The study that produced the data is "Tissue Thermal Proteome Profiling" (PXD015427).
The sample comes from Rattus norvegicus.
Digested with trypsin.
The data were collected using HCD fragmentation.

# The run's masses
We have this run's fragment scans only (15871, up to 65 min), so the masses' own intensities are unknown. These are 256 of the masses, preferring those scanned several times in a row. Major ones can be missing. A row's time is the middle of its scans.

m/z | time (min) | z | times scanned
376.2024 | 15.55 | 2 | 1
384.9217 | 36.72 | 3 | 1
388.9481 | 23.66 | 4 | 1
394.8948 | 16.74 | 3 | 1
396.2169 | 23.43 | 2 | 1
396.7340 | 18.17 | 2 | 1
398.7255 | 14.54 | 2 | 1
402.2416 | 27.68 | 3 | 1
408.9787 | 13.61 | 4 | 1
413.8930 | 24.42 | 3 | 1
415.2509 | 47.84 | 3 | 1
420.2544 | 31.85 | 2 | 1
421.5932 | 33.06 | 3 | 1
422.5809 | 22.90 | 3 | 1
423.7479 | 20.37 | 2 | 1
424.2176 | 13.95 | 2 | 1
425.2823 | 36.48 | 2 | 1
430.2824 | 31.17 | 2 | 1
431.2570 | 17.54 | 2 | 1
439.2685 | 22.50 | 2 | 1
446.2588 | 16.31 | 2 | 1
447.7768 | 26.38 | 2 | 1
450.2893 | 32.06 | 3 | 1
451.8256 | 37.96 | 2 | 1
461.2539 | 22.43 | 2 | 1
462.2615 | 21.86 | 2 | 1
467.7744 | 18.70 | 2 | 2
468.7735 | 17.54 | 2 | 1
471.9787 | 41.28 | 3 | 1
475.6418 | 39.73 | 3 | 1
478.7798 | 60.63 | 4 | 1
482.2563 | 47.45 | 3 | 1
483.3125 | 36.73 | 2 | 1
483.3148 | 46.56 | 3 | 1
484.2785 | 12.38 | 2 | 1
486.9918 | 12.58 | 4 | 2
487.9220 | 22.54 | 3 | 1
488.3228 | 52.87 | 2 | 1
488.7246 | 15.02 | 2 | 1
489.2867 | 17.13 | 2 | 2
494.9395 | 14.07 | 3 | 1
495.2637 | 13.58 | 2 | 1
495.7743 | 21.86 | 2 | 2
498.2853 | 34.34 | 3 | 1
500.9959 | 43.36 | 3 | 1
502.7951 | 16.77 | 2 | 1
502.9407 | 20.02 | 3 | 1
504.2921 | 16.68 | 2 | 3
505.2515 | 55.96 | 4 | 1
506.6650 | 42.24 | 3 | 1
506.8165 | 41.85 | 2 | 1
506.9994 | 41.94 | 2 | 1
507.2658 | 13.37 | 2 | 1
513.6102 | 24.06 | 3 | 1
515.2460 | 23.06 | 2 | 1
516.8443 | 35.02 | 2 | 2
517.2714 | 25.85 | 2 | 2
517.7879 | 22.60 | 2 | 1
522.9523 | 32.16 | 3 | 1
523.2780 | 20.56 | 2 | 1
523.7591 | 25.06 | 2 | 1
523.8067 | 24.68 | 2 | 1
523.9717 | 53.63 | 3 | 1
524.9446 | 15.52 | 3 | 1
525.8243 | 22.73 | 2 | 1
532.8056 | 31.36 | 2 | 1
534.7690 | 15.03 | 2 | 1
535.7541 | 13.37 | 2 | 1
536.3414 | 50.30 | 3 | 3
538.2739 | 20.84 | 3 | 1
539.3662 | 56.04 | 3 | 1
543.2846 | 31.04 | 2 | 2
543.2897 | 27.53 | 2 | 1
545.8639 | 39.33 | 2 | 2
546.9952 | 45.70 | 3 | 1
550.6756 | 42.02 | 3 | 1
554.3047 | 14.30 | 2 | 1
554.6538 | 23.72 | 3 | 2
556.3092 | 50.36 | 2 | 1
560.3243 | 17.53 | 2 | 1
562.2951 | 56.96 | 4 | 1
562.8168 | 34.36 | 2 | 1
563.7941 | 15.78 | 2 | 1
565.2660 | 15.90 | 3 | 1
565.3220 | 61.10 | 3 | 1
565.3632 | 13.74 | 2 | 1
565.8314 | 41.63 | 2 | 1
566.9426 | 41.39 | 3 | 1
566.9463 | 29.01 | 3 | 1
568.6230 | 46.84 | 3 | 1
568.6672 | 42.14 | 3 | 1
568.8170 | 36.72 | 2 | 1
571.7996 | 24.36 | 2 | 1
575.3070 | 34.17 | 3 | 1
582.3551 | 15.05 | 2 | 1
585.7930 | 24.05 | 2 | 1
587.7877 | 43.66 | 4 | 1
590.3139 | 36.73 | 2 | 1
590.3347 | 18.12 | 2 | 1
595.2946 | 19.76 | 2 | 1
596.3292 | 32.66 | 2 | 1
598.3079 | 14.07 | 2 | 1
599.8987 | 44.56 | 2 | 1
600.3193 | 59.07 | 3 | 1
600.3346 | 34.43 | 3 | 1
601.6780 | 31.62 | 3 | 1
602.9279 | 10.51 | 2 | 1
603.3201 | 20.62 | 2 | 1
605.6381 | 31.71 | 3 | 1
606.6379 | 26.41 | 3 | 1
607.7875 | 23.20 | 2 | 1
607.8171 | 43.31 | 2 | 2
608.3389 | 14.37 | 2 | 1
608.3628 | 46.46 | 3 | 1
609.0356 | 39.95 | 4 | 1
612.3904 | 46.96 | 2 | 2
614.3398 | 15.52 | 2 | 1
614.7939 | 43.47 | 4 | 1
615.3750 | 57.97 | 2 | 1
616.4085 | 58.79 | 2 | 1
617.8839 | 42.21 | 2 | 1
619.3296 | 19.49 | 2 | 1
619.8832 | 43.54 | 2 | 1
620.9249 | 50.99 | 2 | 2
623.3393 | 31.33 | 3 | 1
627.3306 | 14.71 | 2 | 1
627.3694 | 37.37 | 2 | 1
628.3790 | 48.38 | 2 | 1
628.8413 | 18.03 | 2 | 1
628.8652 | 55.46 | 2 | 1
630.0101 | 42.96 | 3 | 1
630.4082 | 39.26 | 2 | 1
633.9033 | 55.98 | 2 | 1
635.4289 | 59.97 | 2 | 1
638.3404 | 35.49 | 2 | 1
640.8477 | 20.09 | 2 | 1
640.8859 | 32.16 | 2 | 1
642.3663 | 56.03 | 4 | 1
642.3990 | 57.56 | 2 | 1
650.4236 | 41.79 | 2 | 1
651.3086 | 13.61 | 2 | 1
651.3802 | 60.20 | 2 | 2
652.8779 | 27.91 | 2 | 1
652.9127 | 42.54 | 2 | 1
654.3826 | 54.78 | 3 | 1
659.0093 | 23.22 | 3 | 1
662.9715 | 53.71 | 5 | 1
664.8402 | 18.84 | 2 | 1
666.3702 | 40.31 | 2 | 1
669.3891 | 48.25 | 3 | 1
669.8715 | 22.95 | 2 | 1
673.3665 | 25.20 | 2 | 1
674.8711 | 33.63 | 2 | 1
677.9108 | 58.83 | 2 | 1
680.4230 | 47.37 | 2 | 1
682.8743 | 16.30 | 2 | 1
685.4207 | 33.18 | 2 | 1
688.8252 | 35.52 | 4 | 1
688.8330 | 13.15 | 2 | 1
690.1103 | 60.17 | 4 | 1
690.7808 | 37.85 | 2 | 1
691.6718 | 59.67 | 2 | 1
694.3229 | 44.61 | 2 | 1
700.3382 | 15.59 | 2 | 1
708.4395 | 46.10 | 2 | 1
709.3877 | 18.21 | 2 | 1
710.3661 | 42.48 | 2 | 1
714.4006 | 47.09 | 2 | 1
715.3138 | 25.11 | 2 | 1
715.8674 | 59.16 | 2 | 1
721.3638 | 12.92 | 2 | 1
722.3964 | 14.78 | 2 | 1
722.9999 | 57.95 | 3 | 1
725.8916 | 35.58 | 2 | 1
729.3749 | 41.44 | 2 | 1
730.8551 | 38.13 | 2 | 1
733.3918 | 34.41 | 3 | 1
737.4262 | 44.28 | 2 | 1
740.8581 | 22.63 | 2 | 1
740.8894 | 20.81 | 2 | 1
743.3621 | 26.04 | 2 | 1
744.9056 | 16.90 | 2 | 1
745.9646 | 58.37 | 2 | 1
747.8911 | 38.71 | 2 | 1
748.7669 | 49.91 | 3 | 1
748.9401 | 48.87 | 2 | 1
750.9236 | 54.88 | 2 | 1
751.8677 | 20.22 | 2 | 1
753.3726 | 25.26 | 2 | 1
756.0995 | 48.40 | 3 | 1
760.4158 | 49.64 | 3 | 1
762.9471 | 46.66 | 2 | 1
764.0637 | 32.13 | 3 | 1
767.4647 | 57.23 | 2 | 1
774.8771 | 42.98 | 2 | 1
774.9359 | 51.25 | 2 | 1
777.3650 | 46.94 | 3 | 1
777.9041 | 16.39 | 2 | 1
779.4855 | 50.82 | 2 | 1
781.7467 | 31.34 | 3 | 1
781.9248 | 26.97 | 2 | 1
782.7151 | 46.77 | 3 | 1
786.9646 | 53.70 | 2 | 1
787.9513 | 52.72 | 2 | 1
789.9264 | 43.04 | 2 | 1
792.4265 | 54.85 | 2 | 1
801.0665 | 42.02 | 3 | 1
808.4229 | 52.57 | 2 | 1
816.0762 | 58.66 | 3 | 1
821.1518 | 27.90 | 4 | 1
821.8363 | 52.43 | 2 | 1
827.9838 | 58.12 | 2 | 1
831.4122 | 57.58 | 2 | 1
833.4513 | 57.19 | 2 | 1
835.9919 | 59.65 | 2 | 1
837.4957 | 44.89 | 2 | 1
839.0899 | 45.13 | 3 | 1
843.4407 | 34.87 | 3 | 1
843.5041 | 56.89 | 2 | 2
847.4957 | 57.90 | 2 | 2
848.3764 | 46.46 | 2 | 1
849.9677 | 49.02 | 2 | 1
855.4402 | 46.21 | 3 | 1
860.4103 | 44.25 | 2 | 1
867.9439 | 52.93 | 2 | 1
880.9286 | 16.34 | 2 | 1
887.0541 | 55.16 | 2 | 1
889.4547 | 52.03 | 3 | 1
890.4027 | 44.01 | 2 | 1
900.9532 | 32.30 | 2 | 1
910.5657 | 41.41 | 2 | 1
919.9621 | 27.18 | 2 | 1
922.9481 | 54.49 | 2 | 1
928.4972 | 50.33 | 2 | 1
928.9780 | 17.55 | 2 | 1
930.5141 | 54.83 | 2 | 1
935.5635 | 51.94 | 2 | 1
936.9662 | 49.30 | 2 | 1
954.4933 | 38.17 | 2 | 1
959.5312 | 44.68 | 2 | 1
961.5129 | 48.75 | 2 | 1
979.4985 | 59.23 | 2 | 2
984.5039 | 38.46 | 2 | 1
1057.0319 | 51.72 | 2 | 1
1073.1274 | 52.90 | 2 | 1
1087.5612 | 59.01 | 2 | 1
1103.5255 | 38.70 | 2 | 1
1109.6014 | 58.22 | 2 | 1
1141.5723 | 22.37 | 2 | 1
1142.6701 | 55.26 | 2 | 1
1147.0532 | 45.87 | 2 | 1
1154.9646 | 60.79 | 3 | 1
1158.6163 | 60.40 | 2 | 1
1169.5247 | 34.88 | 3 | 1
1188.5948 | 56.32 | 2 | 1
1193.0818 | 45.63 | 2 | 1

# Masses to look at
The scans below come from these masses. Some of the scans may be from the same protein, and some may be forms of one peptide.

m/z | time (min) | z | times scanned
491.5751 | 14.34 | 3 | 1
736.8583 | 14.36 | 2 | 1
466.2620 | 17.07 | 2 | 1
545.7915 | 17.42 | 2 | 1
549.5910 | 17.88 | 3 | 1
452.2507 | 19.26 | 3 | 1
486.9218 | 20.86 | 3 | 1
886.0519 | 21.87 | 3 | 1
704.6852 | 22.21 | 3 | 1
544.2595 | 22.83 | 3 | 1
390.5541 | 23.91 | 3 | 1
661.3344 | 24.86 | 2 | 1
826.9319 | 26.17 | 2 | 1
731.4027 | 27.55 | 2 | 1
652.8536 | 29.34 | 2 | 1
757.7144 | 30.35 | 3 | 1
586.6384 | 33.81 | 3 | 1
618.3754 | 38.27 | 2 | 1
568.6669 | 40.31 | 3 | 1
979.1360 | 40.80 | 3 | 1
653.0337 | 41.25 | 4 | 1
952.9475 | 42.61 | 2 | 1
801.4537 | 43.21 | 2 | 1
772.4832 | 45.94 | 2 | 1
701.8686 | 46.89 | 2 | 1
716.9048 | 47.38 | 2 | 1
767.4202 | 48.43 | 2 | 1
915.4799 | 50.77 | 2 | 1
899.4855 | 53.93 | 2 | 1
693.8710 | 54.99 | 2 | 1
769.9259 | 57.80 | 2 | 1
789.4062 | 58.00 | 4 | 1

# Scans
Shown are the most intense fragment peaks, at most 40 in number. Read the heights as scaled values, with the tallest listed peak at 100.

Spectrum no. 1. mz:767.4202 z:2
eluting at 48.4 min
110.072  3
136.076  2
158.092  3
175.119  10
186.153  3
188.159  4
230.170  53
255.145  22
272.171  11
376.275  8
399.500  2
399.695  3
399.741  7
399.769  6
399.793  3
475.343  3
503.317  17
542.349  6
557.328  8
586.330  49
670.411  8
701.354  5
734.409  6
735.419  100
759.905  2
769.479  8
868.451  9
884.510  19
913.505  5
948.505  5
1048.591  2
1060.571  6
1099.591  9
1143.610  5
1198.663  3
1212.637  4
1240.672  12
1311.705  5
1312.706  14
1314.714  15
Explained peaks: y1-NH3 158.092, y1 175.119, intact tag 230.170, y2-NH3 255.145, y2 272.171, b3-CH4SO 557.328, y5 586.330, b4-CH4SO 670.411, y6 701.354, b4 734.409, prec-CH4SO^2 735.419, b5-CH4SO 769.479, b6-CH4SO 884.510, y8 913.505, b6 948.505, y9 1060.571, b8-CH4SO 1099.591, y10-CH4SO 1143.610, b9-CH4SO 1198.663
Peptide matches:
1. [TMT6plex]-PM[Oxidation]FIVN[Deamidated]TNVPR (0.95)
2. [TMT6plex]-P[Oxidation]MFIVN[Deamidated]TNVPR (0.05)
The peaks do not settle the modification site.

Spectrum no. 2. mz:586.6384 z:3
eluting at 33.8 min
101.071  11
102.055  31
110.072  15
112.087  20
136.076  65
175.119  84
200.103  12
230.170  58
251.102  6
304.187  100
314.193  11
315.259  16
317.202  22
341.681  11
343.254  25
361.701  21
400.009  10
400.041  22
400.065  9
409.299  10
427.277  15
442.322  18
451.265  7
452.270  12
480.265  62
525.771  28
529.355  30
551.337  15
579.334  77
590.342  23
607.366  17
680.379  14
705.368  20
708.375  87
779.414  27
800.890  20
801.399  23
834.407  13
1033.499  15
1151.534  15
Explained peaks: immonium Q 101.071, immonium E 102.055, immonium R-NH3 112.087, immonium Y 136.076, y1 175.119, internal AQ 200.103, intact tag 230.170, y4^2 304.187, y2-NH3 314.193, b1 317.202, y5^2 361.701, y3-NH3 427.277, a2 452.270, b2 480.265, y8^2 525.771, a3 551.337, b3 579.334, y4-NH3 590.342, y4 607.366, a4 680.379, y5-NH3 705.368, b4 708.375, b5 779.414, y6-NH3 834.407, y8-NH3 1033.499, b8 1151.534
Peptide matches:
1. [TMT6plex]-SYVEAQEDYLRR (0.99)

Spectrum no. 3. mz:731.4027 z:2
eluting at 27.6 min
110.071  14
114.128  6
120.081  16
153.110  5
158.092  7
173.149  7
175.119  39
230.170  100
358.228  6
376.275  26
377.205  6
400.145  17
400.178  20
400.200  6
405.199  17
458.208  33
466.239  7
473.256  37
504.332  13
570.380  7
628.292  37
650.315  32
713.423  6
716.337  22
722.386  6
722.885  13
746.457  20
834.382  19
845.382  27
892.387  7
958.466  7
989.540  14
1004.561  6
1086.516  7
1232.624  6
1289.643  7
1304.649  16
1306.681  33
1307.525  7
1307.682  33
Explained peaks: intact tag 230.170, b2 358.228, y1 376.275, b3 473.256, y2 504.332, b5 716.337, prec-H2O^2 722.386, prec-NH3^2 722.885, y4 746.457, b6 845.382, b7 958.466, y6 989.540, b8 1086.516
Peptide matches:
1. [TMT6plex]-GADQDELQK[TMT6plex] (0.99)

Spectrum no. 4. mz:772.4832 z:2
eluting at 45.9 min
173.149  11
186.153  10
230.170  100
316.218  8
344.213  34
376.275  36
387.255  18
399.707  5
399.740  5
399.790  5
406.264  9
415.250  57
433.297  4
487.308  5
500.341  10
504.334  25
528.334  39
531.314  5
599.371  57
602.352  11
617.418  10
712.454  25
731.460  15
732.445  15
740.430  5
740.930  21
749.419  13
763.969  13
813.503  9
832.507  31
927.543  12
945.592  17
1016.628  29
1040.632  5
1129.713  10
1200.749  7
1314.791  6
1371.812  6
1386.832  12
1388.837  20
Explained peaks: intact tag 230.170, a1 316.218, b1 344.213, y1 376.275, a2 387.255, b2 415.250, y2-NH3 487.308, a3 500.341, y2 504.334, b3 528.334, b4 599.371, y3 617.418, b5 712.454, y4 731.460, prec-NH3^2 763.969, b6 813.503, y5 832.507, b7 927.543, y6 945.592, y7 1016.628, b8 1040.632, y8 1129.713, y9 1200.749
Peptide matches:
1. [TMT6plex]-NAIAITNLQK[TMT6plex] (0.99)

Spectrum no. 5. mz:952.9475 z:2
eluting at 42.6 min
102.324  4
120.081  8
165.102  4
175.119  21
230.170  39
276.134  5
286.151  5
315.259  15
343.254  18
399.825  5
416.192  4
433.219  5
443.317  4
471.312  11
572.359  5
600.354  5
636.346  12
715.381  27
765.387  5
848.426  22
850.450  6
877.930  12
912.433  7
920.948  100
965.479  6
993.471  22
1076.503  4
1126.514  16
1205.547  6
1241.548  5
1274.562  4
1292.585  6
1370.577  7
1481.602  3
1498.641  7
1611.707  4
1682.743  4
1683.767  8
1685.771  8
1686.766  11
Explained peaks: immonium F 120.081, y1 175.119, intact tag 230.170, y2-NH3 286.151, a1 315.259, b1 343.254, y3-NH3 433.219, a2 443.317, b2 471.312, a3 572.359, b3 600.354, y5 636.346, b4 715.381, y6 765.387, y7-CH4SO 848.426, prec-CH4SO^2 920.948, a6 965.479, b6 993.471, b7-CH4SO 1076.503, y9-CH4SO 1126.514, b8-CH4SO 1205.547, y10-CH4SO 1241.548, b9-CH4SO 1292.585, y11-CH4SO 1370.577, y12-CH4SO 1498.641
Peptide matches:
1. [TMT6plex]-LQEDYDM[Oxidation]ESVFQR (0.99)

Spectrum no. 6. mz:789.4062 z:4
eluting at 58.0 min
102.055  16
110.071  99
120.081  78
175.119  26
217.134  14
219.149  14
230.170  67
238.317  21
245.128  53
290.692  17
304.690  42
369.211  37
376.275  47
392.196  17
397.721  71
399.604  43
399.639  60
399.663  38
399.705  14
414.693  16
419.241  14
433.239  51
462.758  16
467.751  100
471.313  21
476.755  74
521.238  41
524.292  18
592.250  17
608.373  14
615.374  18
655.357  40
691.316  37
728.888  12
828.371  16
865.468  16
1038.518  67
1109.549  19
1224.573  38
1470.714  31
Explained peaks: immonium E 102.055, immonium H 110.071, immonium F 120.081, y1 175.119, internal PF-CO 217.134, intact tag 230.170, internal PF 245.128, b3^2 304.690, b4^2 369.211, internal PFF 392.196, b5^2 397.721, y6^2 414.693, internal APLH 419.241, b6^2 433.239, b7-H2O^2 467.751, b2 471.313, b7^2 476.755, internal PFFE 521.238, b8-H2O^2 524.292, y4 592.250, b3 608.373, b10^2 655.357, y5 691.316, b11^2 728.888, y6 828.371, b6 865.468, y8 1038.518, y9 1109.549, y10 1224.573, y12 1470.714
Peptide matches:
1. [TMT6plex]-QIHEGASLPFFEVFVDAPLHVC[Carbamidomethyl]EQR (0.99)

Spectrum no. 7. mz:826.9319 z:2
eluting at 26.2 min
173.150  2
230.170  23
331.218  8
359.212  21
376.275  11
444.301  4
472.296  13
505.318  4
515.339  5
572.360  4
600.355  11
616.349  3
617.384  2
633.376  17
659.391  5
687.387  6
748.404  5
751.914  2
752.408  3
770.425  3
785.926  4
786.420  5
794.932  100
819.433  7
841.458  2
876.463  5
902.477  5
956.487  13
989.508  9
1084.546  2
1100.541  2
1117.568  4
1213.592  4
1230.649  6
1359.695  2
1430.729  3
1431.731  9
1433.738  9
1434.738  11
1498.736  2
Explained peaks: intact tag 230.170, a1 331.218, b1 359.212, y1 376.275, a2 444.301, b2 472.296, y2 505.318, a3 572.360, b3 600.355, y3-NH3 616.349, y3 633.376, a4 659.391, b4 687.387, y4 748.404, b5-CH4SO 770.425, prec-CH4SO^2 794.932, y5 819.433, b6-CH4SO 841.458, y6-CH4SO 902.477, b7-CH4SO 956.487, y7-CH4SO 989.508, b8-CH4SO 1084.546, y8-CH4SO 1117.568, b9-CH4SO 1213.592, y9-CH4SO 1230.649
Peptide matches:
1. [TMT6plex]-ELQSM[Oxidation]ADQEK[TMT6plex] (0.99)

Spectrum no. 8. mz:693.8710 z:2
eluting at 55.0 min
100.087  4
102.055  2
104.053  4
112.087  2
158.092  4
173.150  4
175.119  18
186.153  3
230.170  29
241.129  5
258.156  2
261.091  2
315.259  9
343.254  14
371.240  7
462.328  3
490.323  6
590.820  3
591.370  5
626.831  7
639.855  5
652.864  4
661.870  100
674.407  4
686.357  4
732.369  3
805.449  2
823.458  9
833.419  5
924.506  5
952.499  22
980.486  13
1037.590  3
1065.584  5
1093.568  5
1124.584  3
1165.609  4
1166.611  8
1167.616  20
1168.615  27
Explained peaks: immonium E 102.055, immonium M 104.053, immonium R-NH3 112.087, y1-NH3 158.092, y1 175.119, intact tag 230.170, y2-CH4SO 258.156, a1 315.259, b1 343.254, y3-CH4SO 371.240, a2 462.328, b2 490.323, b3 591.370, prec-CH4SO^2 661.870, b4-H2O 674.407, y6-CH4SO 732.369, b5-H2O 805.449, b5 823.458, y7-CH4SO 833.419, a6 924.506, b6 952.499, y8-CH4SO 980.486, a7 1037.590, b7 1065.584
Peptide matches:
1. [TMT6plex]-LFTTMELM[Oxidation]R (0.99)

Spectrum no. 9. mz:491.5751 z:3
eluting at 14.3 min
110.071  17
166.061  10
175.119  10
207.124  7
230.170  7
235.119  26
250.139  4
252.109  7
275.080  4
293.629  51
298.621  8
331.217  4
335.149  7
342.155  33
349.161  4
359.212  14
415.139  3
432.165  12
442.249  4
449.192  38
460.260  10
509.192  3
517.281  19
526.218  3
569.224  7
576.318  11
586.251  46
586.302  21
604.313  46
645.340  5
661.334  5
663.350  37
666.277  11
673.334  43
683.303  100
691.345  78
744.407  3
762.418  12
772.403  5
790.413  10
Explained peaks: immonium H 110.071, y1 175.119, internal PH-CO 207.124, intact tag 230.170, internal PH 235.119, internal HN 252.109, internal NC[Carbamidomethyl] 275.080, y4^2 293.629, a1 331.217, y2 335.149, y5^2 342.155, internal PHN 349.161, b1 359.212, y3-NH3 432.165, b2-H2O 442.249, y3 449.192, b2 460.260, internal PHNC[Carbamidomethyl] 509.192, b3 517.281, y4-NH3 569.224, a4 576.318, y4 586.251, b4-H2O 586.302, b4 604.313, a5 663.350, y5-NH3 666.277, b5-H2O 673.334, y5 683.303, b5 691.345, a6 762.418, b6-H2O 772.403, b6 790.413
Peptide matches:
1. [TMT6plex]-ETGSSVPHNC[Carbamidomethyl]R (0.99)

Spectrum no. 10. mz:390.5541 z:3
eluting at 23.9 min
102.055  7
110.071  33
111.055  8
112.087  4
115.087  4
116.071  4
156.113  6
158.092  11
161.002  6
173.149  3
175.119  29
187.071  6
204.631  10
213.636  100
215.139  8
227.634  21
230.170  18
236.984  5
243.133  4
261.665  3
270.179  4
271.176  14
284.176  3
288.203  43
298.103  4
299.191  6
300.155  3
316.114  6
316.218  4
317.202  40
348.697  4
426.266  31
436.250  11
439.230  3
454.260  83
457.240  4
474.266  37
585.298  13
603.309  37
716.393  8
Explained peaks: immonium E 102.055, immonium H 110.071, immonium R-NH3 112.087, y1-NH3 158.092, y1 175.119, internal EG 187.071, internal LE-CO 215.139, b2^2 227.634, intact tag 230.170, internal LE 243.133, y2-NH3 271.176, b3^2 284.176, y2 288.203, internal EGE-H2O 298.103, internal LEG 300.155, internal EGE 316.114, b1 317.202, b4^2 348.697, a2 426.266, b2-H2O 436.250, b2 454.260, y4-NH3 457.240, y4 474.266, y5-H2O 585.298, y5 603.309, y6 716.393
Peptide matches:
1. [TMT6plex]-SHLEGELR (0.99)

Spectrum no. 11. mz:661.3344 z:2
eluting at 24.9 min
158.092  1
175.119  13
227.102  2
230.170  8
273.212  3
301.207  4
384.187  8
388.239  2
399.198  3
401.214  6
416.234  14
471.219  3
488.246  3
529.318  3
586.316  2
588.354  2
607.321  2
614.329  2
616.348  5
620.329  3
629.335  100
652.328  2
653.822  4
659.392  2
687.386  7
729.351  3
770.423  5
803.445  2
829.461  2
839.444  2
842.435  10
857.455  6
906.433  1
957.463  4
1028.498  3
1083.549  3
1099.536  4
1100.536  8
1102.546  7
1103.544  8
Explained peaks: y1-NH3 158.092, y1 175.119, intact tag 230.170, a1 273.212, b1 301.207, y3-NH3 384.187, a2 388.239, y3 401.214, b2 416.234, y4-NH3 471.219, y4 488.246, b3 529.318, a4 588.354, b4 616.348, prec-CH4SO^2 629.335, prec-H2O^2 652.328, a5 659.392, b5 687.386, y7-CH4SO 729.351, b6-CH4SO 770.423, y8-CH4SO 842.435, b7-CH4SO 857.455, y8 906.433, y9-CH4SO 957.463, b9-CH4SO 1083.549
Peptide matches:
1. [TMT6plex]-ADLSAM[Oxidation]SPER (0.99)

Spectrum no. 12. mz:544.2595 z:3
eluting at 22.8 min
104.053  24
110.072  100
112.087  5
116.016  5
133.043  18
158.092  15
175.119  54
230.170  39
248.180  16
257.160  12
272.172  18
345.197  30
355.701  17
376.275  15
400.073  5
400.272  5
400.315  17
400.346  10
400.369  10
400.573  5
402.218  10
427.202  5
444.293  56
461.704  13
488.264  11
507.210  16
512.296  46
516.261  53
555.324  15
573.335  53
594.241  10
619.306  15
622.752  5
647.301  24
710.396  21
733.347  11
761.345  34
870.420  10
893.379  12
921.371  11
Explained peaks: immonium M 104.053, immonium H 110.072, immonium R-NH3 112.087, immonium C(cam) 133.043, y1-NH3 158.092, y1 175.119, intact tag 230.170, y2-NH3 257.160, b1 345.197, y6^2 355.701, b2 402.218, y7-NH3^2 427.202, y4 444.293, a3 488.264, b3 516.261, y5-H2O 555.324, y5 573.335, b8^2 594.241, a4 619.306, b9^2 622.752, b4 647.301, y6 710.396, a5 733.347, b5 761.345, y7 870.420, a6 893.379, b6 921.371
Peptide matches:
1. [TMT6plex]-N[Deamidated]GNMNC[Carbamidomethyl]HEGIVR (0.99)

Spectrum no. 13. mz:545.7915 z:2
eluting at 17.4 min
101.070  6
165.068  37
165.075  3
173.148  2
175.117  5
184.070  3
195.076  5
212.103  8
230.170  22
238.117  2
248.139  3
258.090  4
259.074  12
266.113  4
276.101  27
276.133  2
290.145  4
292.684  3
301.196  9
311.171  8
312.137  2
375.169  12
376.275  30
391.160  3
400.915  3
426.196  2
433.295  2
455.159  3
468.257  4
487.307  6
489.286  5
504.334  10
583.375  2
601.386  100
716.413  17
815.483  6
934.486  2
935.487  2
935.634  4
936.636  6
Explained peaks: immonium Q 101.070, b2-CH4SO 212.103, intact tag 230.170, b2-H2O 258.090, b2-NH3 259.074, b2 276.101, b3-CH4SO 311.171, b3 375.169, y1 376.275, b4-CH4SO 426.196, y2-NH3 487.307, y2 504.334, y3-H2O 583.375, y3 601.386, y4 716.413, y5 815.483
Peptide matches:
1. M[Oxidation]QVDPQK[TMT6plex] (0.99)

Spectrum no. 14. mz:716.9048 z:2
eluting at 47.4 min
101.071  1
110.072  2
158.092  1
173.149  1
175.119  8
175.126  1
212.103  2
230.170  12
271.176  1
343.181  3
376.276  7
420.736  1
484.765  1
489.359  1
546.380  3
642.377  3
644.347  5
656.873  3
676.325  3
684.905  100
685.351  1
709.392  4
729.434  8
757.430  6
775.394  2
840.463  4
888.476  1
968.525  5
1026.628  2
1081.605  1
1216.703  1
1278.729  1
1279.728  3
Explained peaks: no assignments
Peptide matches: no confident match

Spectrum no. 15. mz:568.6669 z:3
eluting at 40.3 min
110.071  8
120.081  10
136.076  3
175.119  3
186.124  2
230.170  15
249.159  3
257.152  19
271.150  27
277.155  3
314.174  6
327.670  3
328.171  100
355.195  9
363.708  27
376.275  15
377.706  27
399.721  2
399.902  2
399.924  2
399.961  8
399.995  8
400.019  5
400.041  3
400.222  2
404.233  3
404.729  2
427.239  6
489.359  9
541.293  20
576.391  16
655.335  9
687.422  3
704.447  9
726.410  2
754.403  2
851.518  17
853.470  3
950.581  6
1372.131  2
Explained peaks: immonium H 110.071, immonium F 120.081, intact tag 230.170, b3^2 271.150, b4^2 328.171, y1 376.275, b5^2 377.706, b2 404.233, b6^2 427.239, y2 489.359, b3 541.293, y3 576.391, b4 655.335, y4-NH3 687.422, y4 704.447, a5 726.410, b5 754.403, y5 851.518, b6 853.470, y6 950.581
Peptide matches:
1. [TMT6plex]-SSHNVVFQSLK[TMT6plex] (0.99)

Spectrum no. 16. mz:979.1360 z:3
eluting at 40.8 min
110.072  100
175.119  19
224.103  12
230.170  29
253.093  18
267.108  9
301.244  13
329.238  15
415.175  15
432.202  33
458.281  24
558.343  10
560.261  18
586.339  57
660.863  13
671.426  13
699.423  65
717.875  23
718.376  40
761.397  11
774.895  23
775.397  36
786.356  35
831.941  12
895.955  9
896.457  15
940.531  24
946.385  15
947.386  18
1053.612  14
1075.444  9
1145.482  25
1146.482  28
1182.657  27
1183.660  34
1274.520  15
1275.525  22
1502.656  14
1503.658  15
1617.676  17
Explained peaks: immonium H 110.072, y1 175.119, intact tag 230.170, internal HD 253.093, internal EH 267.108, a1 301.244, b1 329.238, y3-NH3 415.175, y3 432.202, b2 458.281, a3 558.343, y4 560.261, b3 586.339, a4 671.426, b4 699.423, b11^2 717.875, b11^2+i 718.376, b12^2 774.895, b12^2+i 775.397, y6 786.356, b14^2 895.955, b14^2+i 896.457, b7 940.531, y7 946.385, b8 1053.612, y9 1145.482, y9+i 1146.482, b9 1182.657, b9+i 1183.660, y10 1274.520, y10+i 1275.525
Peptide matches:
1. [TMT6plex]-VEQLPSGLEHDNLEAQC[Carbamidomethyl]PEQPC[Carbamidomethyl]R (0.99)

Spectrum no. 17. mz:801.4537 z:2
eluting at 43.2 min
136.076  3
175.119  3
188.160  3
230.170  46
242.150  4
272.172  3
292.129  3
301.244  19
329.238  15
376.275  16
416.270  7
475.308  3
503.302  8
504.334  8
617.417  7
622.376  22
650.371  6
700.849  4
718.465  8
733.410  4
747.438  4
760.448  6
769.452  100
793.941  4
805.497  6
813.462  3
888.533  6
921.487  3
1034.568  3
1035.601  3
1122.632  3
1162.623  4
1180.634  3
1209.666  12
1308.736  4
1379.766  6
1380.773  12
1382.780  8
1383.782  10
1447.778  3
Explained peaks: intact tag 230.170, a1 301.244, b1 329.238, y1 376.275, b2 416.270, a3 475.308, b3 503.302, y2 504.334, y3 617.417, a4 622.376, b4 650.371, y4 718.465, b5-CH4SO 733.410, prec-CH4SO^2 769.452, y5 805.497, y6-CH4SO 888.533, b7-CH4SO 921.487, b8-CH4SO 1034.568, y7-CH4SO 1035.601, y8-CH4SO 1122.632, b9-CH4SO 1162.623, y9-CH4SO 1209.666
Peptide matches:
1. [TMT6plex]-VSSFM[Oxidation]STLQK[TMT6plex] (0.99)

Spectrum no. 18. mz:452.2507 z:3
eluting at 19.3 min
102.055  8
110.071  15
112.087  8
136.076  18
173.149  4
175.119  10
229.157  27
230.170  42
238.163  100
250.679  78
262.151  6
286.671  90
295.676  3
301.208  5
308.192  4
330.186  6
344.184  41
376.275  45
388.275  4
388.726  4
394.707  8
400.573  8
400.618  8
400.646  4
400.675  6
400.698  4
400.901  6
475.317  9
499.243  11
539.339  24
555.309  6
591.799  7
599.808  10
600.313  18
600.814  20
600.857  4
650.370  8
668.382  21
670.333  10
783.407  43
Explained peaks: immonium E 102.055, immonium R-NH3 112.087, immonium Y 136.076, b2^2 229.157, intact tag 230.170, b3^2 286.671, b1 301.208, b4^2 344.184, y1 376.275, y2 539.339, b3-NH3 555.309, y3-H2O 650.370, y3 668.382, b4-NH3 670.333, y4 783.407
Peptide matches:
1. [TMT6plex]-ARN[Deamidated]DEYK[TMT6plex] (0.99)

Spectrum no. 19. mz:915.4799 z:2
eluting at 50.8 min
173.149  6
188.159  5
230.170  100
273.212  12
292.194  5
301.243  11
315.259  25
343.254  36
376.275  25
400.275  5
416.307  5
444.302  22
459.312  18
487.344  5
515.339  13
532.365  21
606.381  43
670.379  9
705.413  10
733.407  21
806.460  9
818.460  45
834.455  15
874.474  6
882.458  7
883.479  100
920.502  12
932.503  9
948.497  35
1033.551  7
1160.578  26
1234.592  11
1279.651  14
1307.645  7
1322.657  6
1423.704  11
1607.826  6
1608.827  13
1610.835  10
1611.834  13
Explained peaks: intact tag 230.170, a1 315.259, b1 343.254, y1 376.275, a2 416.307, b2 444.302, y2-CH4SO 459.312, a3 487.344, b3 515.339, y3-CH4SO 606.381, y3 670.379, a4 705.413, b4 733.407, a5 806.460, y5-CH4SO 818.460, b5 834.455, y5 882.458, prec-CH4SO^2 883.479, a6 920.502, y6-CH4SO 932.503, b6 948.497, y7-CH4SO 1033.551, b8 1160.578, a9 1279.651, b9 1307.645, y9-CH4SO 1322.657, y10-CH4SO 1423.704
Peptide matches:
1. [TMT6plex]-LTAW[Dioxidation]TNPDFM[Oxidation]K[TMT6plex] (0.90)

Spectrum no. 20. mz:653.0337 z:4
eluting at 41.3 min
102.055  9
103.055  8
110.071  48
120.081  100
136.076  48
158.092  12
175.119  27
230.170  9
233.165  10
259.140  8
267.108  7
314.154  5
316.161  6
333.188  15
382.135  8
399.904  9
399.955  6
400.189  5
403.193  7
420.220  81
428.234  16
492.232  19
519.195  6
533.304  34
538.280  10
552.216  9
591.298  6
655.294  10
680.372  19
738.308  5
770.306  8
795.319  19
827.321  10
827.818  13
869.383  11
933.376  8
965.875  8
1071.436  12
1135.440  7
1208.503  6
Explained peaks: immonium E 102.055, immonium H 110.071, immonium F 120.081, immonium Y 136.076, y1-NH3 158.092, y1 175.119, intact tag 230.170, y2-NH3 259.140, internal HE 267.108, y3-NH3 316.161, y3 333.188, internal HED 382.135, y4-NH3 403.193, y4 420.220, b2-CH4SO 428.234, b2 492.232, internal DHHE 519.195, y5 533.304, b3-CH4SO 591.298, b3 655.294, y6 680.372, b11^2 827.321, b11^2+i 827.818, b5-CH4SO 869.383, b5 933.376, b7 1135.440, b8-CH4SO 1208.503
Peptide matches:
1. [TMT6plex]-M[Oxidation]DYYDSDHHEDFEFISGTR (0.99)

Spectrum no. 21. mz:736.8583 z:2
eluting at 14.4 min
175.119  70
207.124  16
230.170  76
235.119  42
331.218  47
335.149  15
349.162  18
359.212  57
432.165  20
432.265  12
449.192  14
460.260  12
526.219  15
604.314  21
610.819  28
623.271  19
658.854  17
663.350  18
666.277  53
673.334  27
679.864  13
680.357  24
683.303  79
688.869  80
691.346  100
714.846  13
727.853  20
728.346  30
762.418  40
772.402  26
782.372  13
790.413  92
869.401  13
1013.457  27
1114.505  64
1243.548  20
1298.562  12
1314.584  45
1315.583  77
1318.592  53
Same neutral mass as scan 9, in a different charge state and at about the same time. The peaks in common include scan 9's b2, b4, b5, b6, y1, y2, y3 and y5.
Explained peaks: y1 175.119, internal PH-CO 207.124, intact tag 230.170, internal PH 235.119, a1 331.218, y2 335.149, internal PHN 349.162, b1 359.212, y3-NH3 432.165, a2 432.265, y3 449.192, b2 460.260, b4 604.314, a5 663.350, y5-NH3 666.277, b5-H2O 673.334, y5 683.303, b5 691.346, prec-H2O^2 727.853, prec-NH3^2 728.346, a6 762.418, b6-H2O 772.402, y6 782.372, b6 790.413, y7 869.401, y9 1013.457, y10 1114.505
Peptide matches:
1. [TMT6plex]-ETGSSVPHNC[Carbamidomethyl]R (0.99)

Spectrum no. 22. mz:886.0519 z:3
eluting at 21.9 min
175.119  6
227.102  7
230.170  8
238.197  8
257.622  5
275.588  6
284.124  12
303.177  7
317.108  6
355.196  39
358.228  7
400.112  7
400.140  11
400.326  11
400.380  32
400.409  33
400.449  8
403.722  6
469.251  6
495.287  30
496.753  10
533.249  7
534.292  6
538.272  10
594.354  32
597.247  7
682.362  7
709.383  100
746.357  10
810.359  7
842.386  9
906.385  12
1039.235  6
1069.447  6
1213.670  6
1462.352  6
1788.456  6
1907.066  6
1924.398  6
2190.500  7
Explained peaks: y1 175.119, internal PE 227.102, intact tag 230.170, internal PEG 284.124, y2 303.177, internal SDN 317.108, b4^2 355.196, b1 358.228, b5^2 403.722, b2 495.287, b7^2 496.753, y4-CH4SO 533.249, b8-H2O^2 538.272, b3 594.354, y4 597.247, b4 709.383, y6-CH4SO 746.357, y6 810.359, y7-CH4SO 906.385, y8-CH4SO 1069.447
Peptide matches:
1. [TMT6plex]-QHVDPEGTGGSDNYC[Carbamidomethyl]NVM[Oxidation]M[Oxidation]QR (0.99)

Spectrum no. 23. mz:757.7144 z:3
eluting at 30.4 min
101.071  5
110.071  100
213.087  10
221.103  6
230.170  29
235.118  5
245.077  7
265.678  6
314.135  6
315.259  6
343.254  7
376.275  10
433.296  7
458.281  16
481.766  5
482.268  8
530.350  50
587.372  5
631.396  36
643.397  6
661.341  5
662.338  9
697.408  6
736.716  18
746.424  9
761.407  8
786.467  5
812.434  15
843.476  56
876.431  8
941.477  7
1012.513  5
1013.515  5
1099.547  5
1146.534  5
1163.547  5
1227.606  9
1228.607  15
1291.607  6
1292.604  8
Explained peaks: immonium Q 101.071, immonium H 110.071, internal PD 213.087, intact tag 230.170, internal HP 235.118, internal DE 245.077, y3^2 265.678, internal PDT 314.135, a1 315.259, b1 343.254, y1 376.275, y2 433.296, b2 458.281, y7-H2O^2 481.766, y3 530.350, y4 631.396, b4 662.338, b5-CH4SO 697.408, y5 746.424, b5 761.407, b6-CH4SO 812.434, y6 843.476, b6 876.431, b7-CH4SO 941.477, b8-CH4SO 1012.513, b8-CH4SO+i 1013.515, b9-CH4SO 1099.547, b9 1163.547, b10-CH4SO 1227.606, b10 1291.607, b10+i 1292.604
Peptide matches:
1. [TMT6plex]-IDGM[Oxidation]VDEASQHPDTPGK[TMT6plex] (0.99)

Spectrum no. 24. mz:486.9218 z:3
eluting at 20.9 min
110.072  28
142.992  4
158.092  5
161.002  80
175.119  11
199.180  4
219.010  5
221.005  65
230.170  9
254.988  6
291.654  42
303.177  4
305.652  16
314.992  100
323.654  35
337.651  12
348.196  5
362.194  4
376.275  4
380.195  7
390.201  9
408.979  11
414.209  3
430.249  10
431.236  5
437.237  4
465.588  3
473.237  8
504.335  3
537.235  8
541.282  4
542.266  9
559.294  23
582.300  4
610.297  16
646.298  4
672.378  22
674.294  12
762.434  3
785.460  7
Explained peaks: immonium H 110.072, y1-NH3 158.092, y1 175.119, intact tag 230.170, y3 303.177, b3^2 337.651, b1 390.201, y4-NH3 414.209, y4 431.236, prec-CH4SO^3 465.588, b2-CH4SO 473.237, b2 537.235, y5-NH3 542.266, y5 559.294, b3-CH4SO 610.297, a3 646.298, y6 672.378, b3 674.294, y7 785.460
Peptide matches:
1. [TMT6plex]-C[Carbamidomethyl]M[Oxidation]HLIQQGAR (0.99)

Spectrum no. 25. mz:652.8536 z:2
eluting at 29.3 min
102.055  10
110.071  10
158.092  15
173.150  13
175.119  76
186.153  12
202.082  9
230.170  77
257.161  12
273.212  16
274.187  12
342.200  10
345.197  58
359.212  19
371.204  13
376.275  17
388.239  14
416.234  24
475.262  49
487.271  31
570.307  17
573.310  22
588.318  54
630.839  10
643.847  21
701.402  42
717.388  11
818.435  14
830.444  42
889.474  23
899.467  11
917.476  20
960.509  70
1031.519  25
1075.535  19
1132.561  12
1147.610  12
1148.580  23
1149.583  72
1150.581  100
Explained peaks: immonium E 102.055, y1-NH3 158.092, y1 175.119, internal SN 202.082, intact tag 230.170, y2-NH3 257.161, y2 274.187, b1 345.197, y3-NH3 371.204, a2 388.239, b2 416.234, y4 475.262, b3 487.271, b4-H2O 570.307, b4 588.318, prec-H2O^2 643.847, b5 701.402, y6 717.388, y7 818.435, b6 830.444, y8 889.474, b7-H2O 899.467, b7 917.476, y9 960.509, b8 1031.519
Peptide matches:
1. [TMT6plex]-DAATLESNVR (0.99)

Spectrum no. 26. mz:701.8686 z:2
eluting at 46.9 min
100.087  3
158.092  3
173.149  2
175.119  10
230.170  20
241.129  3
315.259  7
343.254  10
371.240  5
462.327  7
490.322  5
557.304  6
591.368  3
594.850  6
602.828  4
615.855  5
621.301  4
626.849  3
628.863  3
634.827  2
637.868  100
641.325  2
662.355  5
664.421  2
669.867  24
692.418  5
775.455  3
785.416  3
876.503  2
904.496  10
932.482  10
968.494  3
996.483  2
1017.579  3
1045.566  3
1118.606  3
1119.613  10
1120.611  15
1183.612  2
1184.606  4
Compared with scan 8, the neutral mass is about 16.00 Da heavier. Recurring here: that scan's b1, b2, b3 and y1. Shifted by that mass: scan 8's b6 to 968.494.
Explained peaks: y1-NH3 158.092, y1 175.119, intact tag 230.170, a1 315.259, b1 343.254, y3-CH4SO 371.240, a2 462.327, b2 490.322, b3 591.368, a4 664.421, prec-CH4SO^2 669.867, b4 692.418, b5-CH4SO 775.455, b6-CH4SO 904.496, b6 968.494, y8-CH4SO 996.483, b7-CH4SO 1017.579
Peptide matches:
1. [TMT6plex]-LFTTM[Oxidation]ELM[Oxidation]R (0.99)

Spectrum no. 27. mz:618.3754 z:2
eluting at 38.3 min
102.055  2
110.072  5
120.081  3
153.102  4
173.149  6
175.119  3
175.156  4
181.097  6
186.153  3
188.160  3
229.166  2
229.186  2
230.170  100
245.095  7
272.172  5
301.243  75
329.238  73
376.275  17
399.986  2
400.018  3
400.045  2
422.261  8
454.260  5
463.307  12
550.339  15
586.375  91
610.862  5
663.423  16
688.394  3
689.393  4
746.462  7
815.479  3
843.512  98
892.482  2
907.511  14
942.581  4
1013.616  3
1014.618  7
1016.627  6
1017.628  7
Explained peaks: intact tag 230.170, a1 301.243, b1 329.238, y1 376.275, y6-CH4SO^2 422.261, y6^2 454.260, y2 463.307, y3 550.339, prec-CH4SO^2 586.375, y4 663.423, y5-CH4SO 746.462, y6-CH4SO 843.512, y6 907.511
Peptide matches:
1. [TMT6plex]-VPM[Oxidation]LSSK[TMT6plex] (0.99)

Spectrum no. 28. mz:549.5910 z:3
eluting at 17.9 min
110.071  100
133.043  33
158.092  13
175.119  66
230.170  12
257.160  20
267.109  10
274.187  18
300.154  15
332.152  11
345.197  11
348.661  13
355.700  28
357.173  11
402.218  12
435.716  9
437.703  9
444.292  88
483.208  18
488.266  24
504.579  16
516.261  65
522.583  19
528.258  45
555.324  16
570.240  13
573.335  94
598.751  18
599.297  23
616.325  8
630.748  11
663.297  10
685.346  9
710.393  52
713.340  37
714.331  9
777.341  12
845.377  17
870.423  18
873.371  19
Compared with scan 12, this peptide measures about 15.99 Da heavier. Shared peaks include scan 12's b2, b3, y1, y4, y5, y6, y6^2 and y7. Shifted by that mass, divided by the ion's charge: scan 12's b4 to 663.297, b5 to 777.341, b9^2 to 630.748.
Explained peaks: immonium H 110.071, immonium C(cam) 133.043, y1-NH3 158.092, y1 175.119, intact tag 230.170, y2-NH3 257.160, internal HE 267.109, y2 274.187, internal EGI 300.154, b1 345.197, y6^2 355.700, b2 402.218, y7^2 435.716, y4 444.292, a3 488.266, b3 516.261, prec-CH4SO^3 528.258, y5-H2O 555.324, y5 573.335, b4-CH4SO 599.297, b9^2 630.748, b4 663.297, y6 710.393, b5-CH4SO 713.340, b5 777.341, y7 870.423, b6-CH4SO 873.371
Peptide matches:
1. [TMT6plex]-N[Deamidated]GNM[Oxidation]NC[Carbamidomethyl]HEGIVR (0.99)

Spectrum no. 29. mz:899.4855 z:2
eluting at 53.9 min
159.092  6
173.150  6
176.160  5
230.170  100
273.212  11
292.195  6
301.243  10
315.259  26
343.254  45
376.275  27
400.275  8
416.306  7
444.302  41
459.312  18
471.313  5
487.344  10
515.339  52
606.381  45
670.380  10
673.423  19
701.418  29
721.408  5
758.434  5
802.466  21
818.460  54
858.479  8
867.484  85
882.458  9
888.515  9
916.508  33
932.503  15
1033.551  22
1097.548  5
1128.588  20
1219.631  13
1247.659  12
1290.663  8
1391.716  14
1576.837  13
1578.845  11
Relative to scan 19, this peptide measures about 31.99 Da lighter. The peaks in common include scan 19's b1, b2, b3, y1, y3 and y5. Moved by the same mass: scan 19's b4 to 701.418, b5 to 802.466, b6 to 916.508, b8 to 1128.588.
Explained peaks: immonium W 159.092, intact tag 230.170, a1 315.259, b1 343.254, y1 376.275, a2 416.306, b2 444.302, y2-CH4SO 459.312, a3 487.344, b3 515.339, y3-CH4SO 606.381, y3 670.380, a4 673.423, b4 701.418, y4-CH4SO 721.408, b5 802.466, y5-CH4SO 818.460, prec-CH4SO^2 867.484, y5 882.458, a6 888.515, b6 916.508, y6-CH4SO 932.503, y7-CH4SO 1033.551, y7 1097.548, b8 1128.588, y8-CH4SO 1219.631, y9-CH4SO 1290.663, y10-CH4SO 1391.716
Peptide matches:
1. [TMT6plex]-LTAWTNPDFM[Oxidation]K[TMT6plex] (0.99)

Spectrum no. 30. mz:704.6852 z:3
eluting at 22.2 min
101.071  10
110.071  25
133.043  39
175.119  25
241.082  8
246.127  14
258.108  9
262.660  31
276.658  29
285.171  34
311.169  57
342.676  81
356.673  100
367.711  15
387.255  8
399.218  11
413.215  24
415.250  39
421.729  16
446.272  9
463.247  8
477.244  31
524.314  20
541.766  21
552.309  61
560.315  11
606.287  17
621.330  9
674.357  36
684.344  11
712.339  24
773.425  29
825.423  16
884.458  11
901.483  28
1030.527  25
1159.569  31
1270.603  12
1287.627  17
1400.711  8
Explained peaks: immonium Q 101.071, immonium H 110.071, immonium C(cam) 133.043, y1 175.119, internal QE 258.108, b3^2 276.658, b4^2 356.673, a2 387.255, b5^2 413.215, b2 415.250, y4 446.272, b6^2 477.244, a3 524.314, b7^2 541.766, b3 552.309, y5 560.315, b8^2 606.287, y6 674.357, a4 684.344, b4 712.339, y7 773.425, b5 825.423, y8-NH3 884.458, y8 901.483, y9 1030.527, y10 1159.569, y11-NH3 1270.603, y11 1287.627, y12 1400.711
Peptide matches:
1. [TMT6plex]-GQHC[Carbamidomethyl]LQEEQVNNATVR (0.99)

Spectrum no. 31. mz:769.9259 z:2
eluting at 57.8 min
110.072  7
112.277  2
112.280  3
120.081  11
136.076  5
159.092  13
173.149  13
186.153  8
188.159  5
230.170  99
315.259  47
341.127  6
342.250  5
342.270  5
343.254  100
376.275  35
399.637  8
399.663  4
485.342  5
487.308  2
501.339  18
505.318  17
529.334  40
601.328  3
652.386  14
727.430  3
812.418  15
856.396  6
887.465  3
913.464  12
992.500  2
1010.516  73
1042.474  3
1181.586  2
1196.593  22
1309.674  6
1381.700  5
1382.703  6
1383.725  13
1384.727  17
Explained peaks: immonium F 120.081, immonium W 159.092, intact tag 230.170, a1 315.259, b1 343.254, y1 376.275, y2-H2O 487.308, a2 501.339, y2 505.318, b2 529.334, y3 652.386, b4 727.430, y4 812.418, b5 887.465, y5 913.464, y6-H2O 992.500, y6 1010.516, y7 1196.593
Peptide matches:
1. [TMT6plex]-LWPTC[Carbamidomethyl]FEK[TMT6plex] (0.99)

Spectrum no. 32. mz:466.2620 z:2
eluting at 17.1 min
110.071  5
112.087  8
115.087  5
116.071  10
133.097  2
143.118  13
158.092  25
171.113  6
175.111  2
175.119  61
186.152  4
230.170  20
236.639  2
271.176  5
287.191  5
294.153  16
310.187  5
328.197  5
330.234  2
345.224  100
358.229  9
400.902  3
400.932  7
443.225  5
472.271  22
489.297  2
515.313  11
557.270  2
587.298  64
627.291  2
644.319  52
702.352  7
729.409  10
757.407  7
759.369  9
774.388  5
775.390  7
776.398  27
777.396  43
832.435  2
Explained peaks: immonium R-NH3 112.087, internal GI-CO 143.118, y1-NH3 158.092, internal GI 171.113, y1 175.119, intact tag 230.170, y2-NH3 271.176, b1 287.191, y3-NH3 328.197, a2 330.234, y3 345.224, b2 358.229, y4-NH3 443.225, b3 472.271, y5-NH3 557.270, b4 587.298, b5-NH3 627.291, b5 644.319, a6 729.409, b6 757.407
Peptide matches:
1. [TMT6plex]-GANDGIR (0.99)

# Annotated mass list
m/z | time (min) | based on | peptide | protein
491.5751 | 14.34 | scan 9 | [TMT6plex]-ETGSSVPHNC[Carbamidomethyl]R | Rnase4
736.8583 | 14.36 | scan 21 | [TMT6plex]-ETGSSVPHNC[Carbamidomethyl]R | Rnase4
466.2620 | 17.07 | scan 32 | [TMT6plex]-GANDGIR | Fyco1
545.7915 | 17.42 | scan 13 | M[Oxidation]QVDPQK[TMT6plex] | Slc25a3
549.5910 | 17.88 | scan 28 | [TMT6plex]-N[Deamidated]GNM[Oxidation]NC[Carbamidomethyl]HEGIVR | Rnase4
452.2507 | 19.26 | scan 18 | [TMT6plex]-ARN[Deamidated]DEYK[TMT6plex] | Ppa2
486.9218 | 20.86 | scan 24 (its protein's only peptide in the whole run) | [TMT6plex]-C[Carbamidomethyl]M[Oxidation]HLIQQGAR | Sepsecs (rests on one peptide)
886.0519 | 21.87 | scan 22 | [TMT6plex]-QHVDPEGTGGSDNYC[Carbamidomethyl]NVM[Oxidation]M[Oxidation]QR | Rnase4
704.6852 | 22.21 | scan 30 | [TMT6plex]-GQHC[Carbamidomethyl]LQEEQVNNATVR | Fyco1
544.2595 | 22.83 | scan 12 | [TMT6plex]-N[Deamidated]GNMNC[Carbamidomethyl]HEGIVR | Rnase4
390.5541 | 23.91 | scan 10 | [TMT6plex]-SHLEGELR | Ncor2
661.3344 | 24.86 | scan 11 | [TMT6plex]-ADLSAM[Oxidation]SPER | Serpinb9
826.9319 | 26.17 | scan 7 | [TMT6plex]-ELQSM[Oxidation]ADQEK[TMT6plex] | Pycr2
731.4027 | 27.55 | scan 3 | [TMT6plex]-GADQDELQK[TMT6plex] | Fyco1
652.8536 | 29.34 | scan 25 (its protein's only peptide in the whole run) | [TMT6plex]-DAATLESNVR | Foxred1 (rests on one peptide)
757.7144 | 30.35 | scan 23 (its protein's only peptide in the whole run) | [TMT6plex]-IDGM[Oxidation]VDEASQHPDTPGK[TMT6plex] | Rpusd2 (rests on one peptide)
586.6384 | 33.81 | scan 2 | [TMT6plex]-SYVEAQEDYLRR | Ncor2
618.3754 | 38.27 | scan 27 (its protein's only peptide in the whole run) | [TMT6plex]-VPM[Oxidation]LSSK[TMT6plex] | Serping1 (rests on one peptide)
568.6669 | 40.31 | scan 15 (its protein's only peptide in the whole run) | [TMT6plex]-SSHNVVFQSLK[TMT6plex] | Il6r (rests on one peptide)
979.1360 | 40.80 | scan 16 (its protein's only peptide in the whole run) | [TMT6plex]-VEQLPSGLEHDNLEAQC[Carbamidomethyl]PEQPC[Carbamidomethyl]R | Pdxdc1 (rests on one peptide)
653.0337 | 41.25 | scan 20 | [TMT6plex]-M[Oxidation]DYYDSDHHEDFEFISGTR | Papss1
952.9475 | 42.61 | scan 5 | [TMT6plex]-LQEDYDM[Oxidation]ESVFQR | Serpinb9
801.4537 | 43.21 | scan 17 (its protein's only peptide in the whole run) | [TMT6plex]-VSSFM[Oxidation]STLQK[TMT6plex] | Apoa4 (rests on one peptide)
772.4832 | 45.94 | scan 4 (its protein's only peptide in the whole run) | [TMT6plex]-NAIAITNLQK[TMT6plex] | a variant or close relative of Smap1 (rests on one peptide)
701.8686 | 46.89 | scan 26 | [TMT6plex]-LFTTM[Oxidation]ELM[Oxidation]R | Psmd12
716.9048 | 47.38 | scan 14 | unlabelled | -
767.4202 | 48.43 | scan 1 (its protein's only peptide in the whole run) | [TMT6plex]-PM[Oxidation]FIVN[Deamidated]TNVPR (site uncertain) | Mif (rests on one peptide)
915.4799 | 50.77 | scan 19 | [TMT6plex]-LTAW[Dioxidation]TNPDFM[Oxidation]K[TMT6plex] | Serpinb9
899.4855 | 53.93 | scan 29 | [TMT6plex]-LTAWTNPDFM[Oxidation]K[TMT6plex] | Serpinb9
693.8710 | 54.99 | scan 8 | [TMT6plex]-LFTTMELM[Oxidation]R | Psmd12
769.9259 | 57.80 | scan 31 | [TMT6plex]-LWPTC[Carbamidomethyl]FEK[TMT6plex] | Akr1b10
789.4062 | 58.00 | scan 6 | [TMT6plex]-QIHEGASLPFFEVFVDAPLHVC[Carbamidomethyl]EQR | Papss1

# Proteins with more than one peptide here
- Scans 2 and 10: 2 peptides of Nuclear receptor co-repressor 2 (Ncor2, A0A0G2JU91). These scans cover residues 1369-1380 and 2110-2117 of its 2546 residues.
- Scans 3, 30 and 32: 3 peptides of FYVE and coiled-coil domain-containing protein 1 (Fyco1, D3Z9D2). These scans cover residues 83-89 and 570-594 of its 1451 residues.
- Scans 5, 11, 19 and 29: 3 peptides of Serpin family B member 9 (Serpinb9, A0A8I6A0T8). These scans cover residues 273-283, 296-308 and 320-329 of its 396 residues.
- Scans 6 and 20: 2 peptides of Bifunctional 3'-phosphoadenosine 5'-phosphosulfate synthase 1 (Papss1, A0A0G2K0L0). These scans cover residues 144-168 and 572-590 of its 624 residues.
- Scans 9, 12, 21, 22 and 28: 3 peptides of Ribonuclease 4 (Rnase4, O55004). These scans cover residues 39-59, 94-105 and 111-121 of its 147 residues.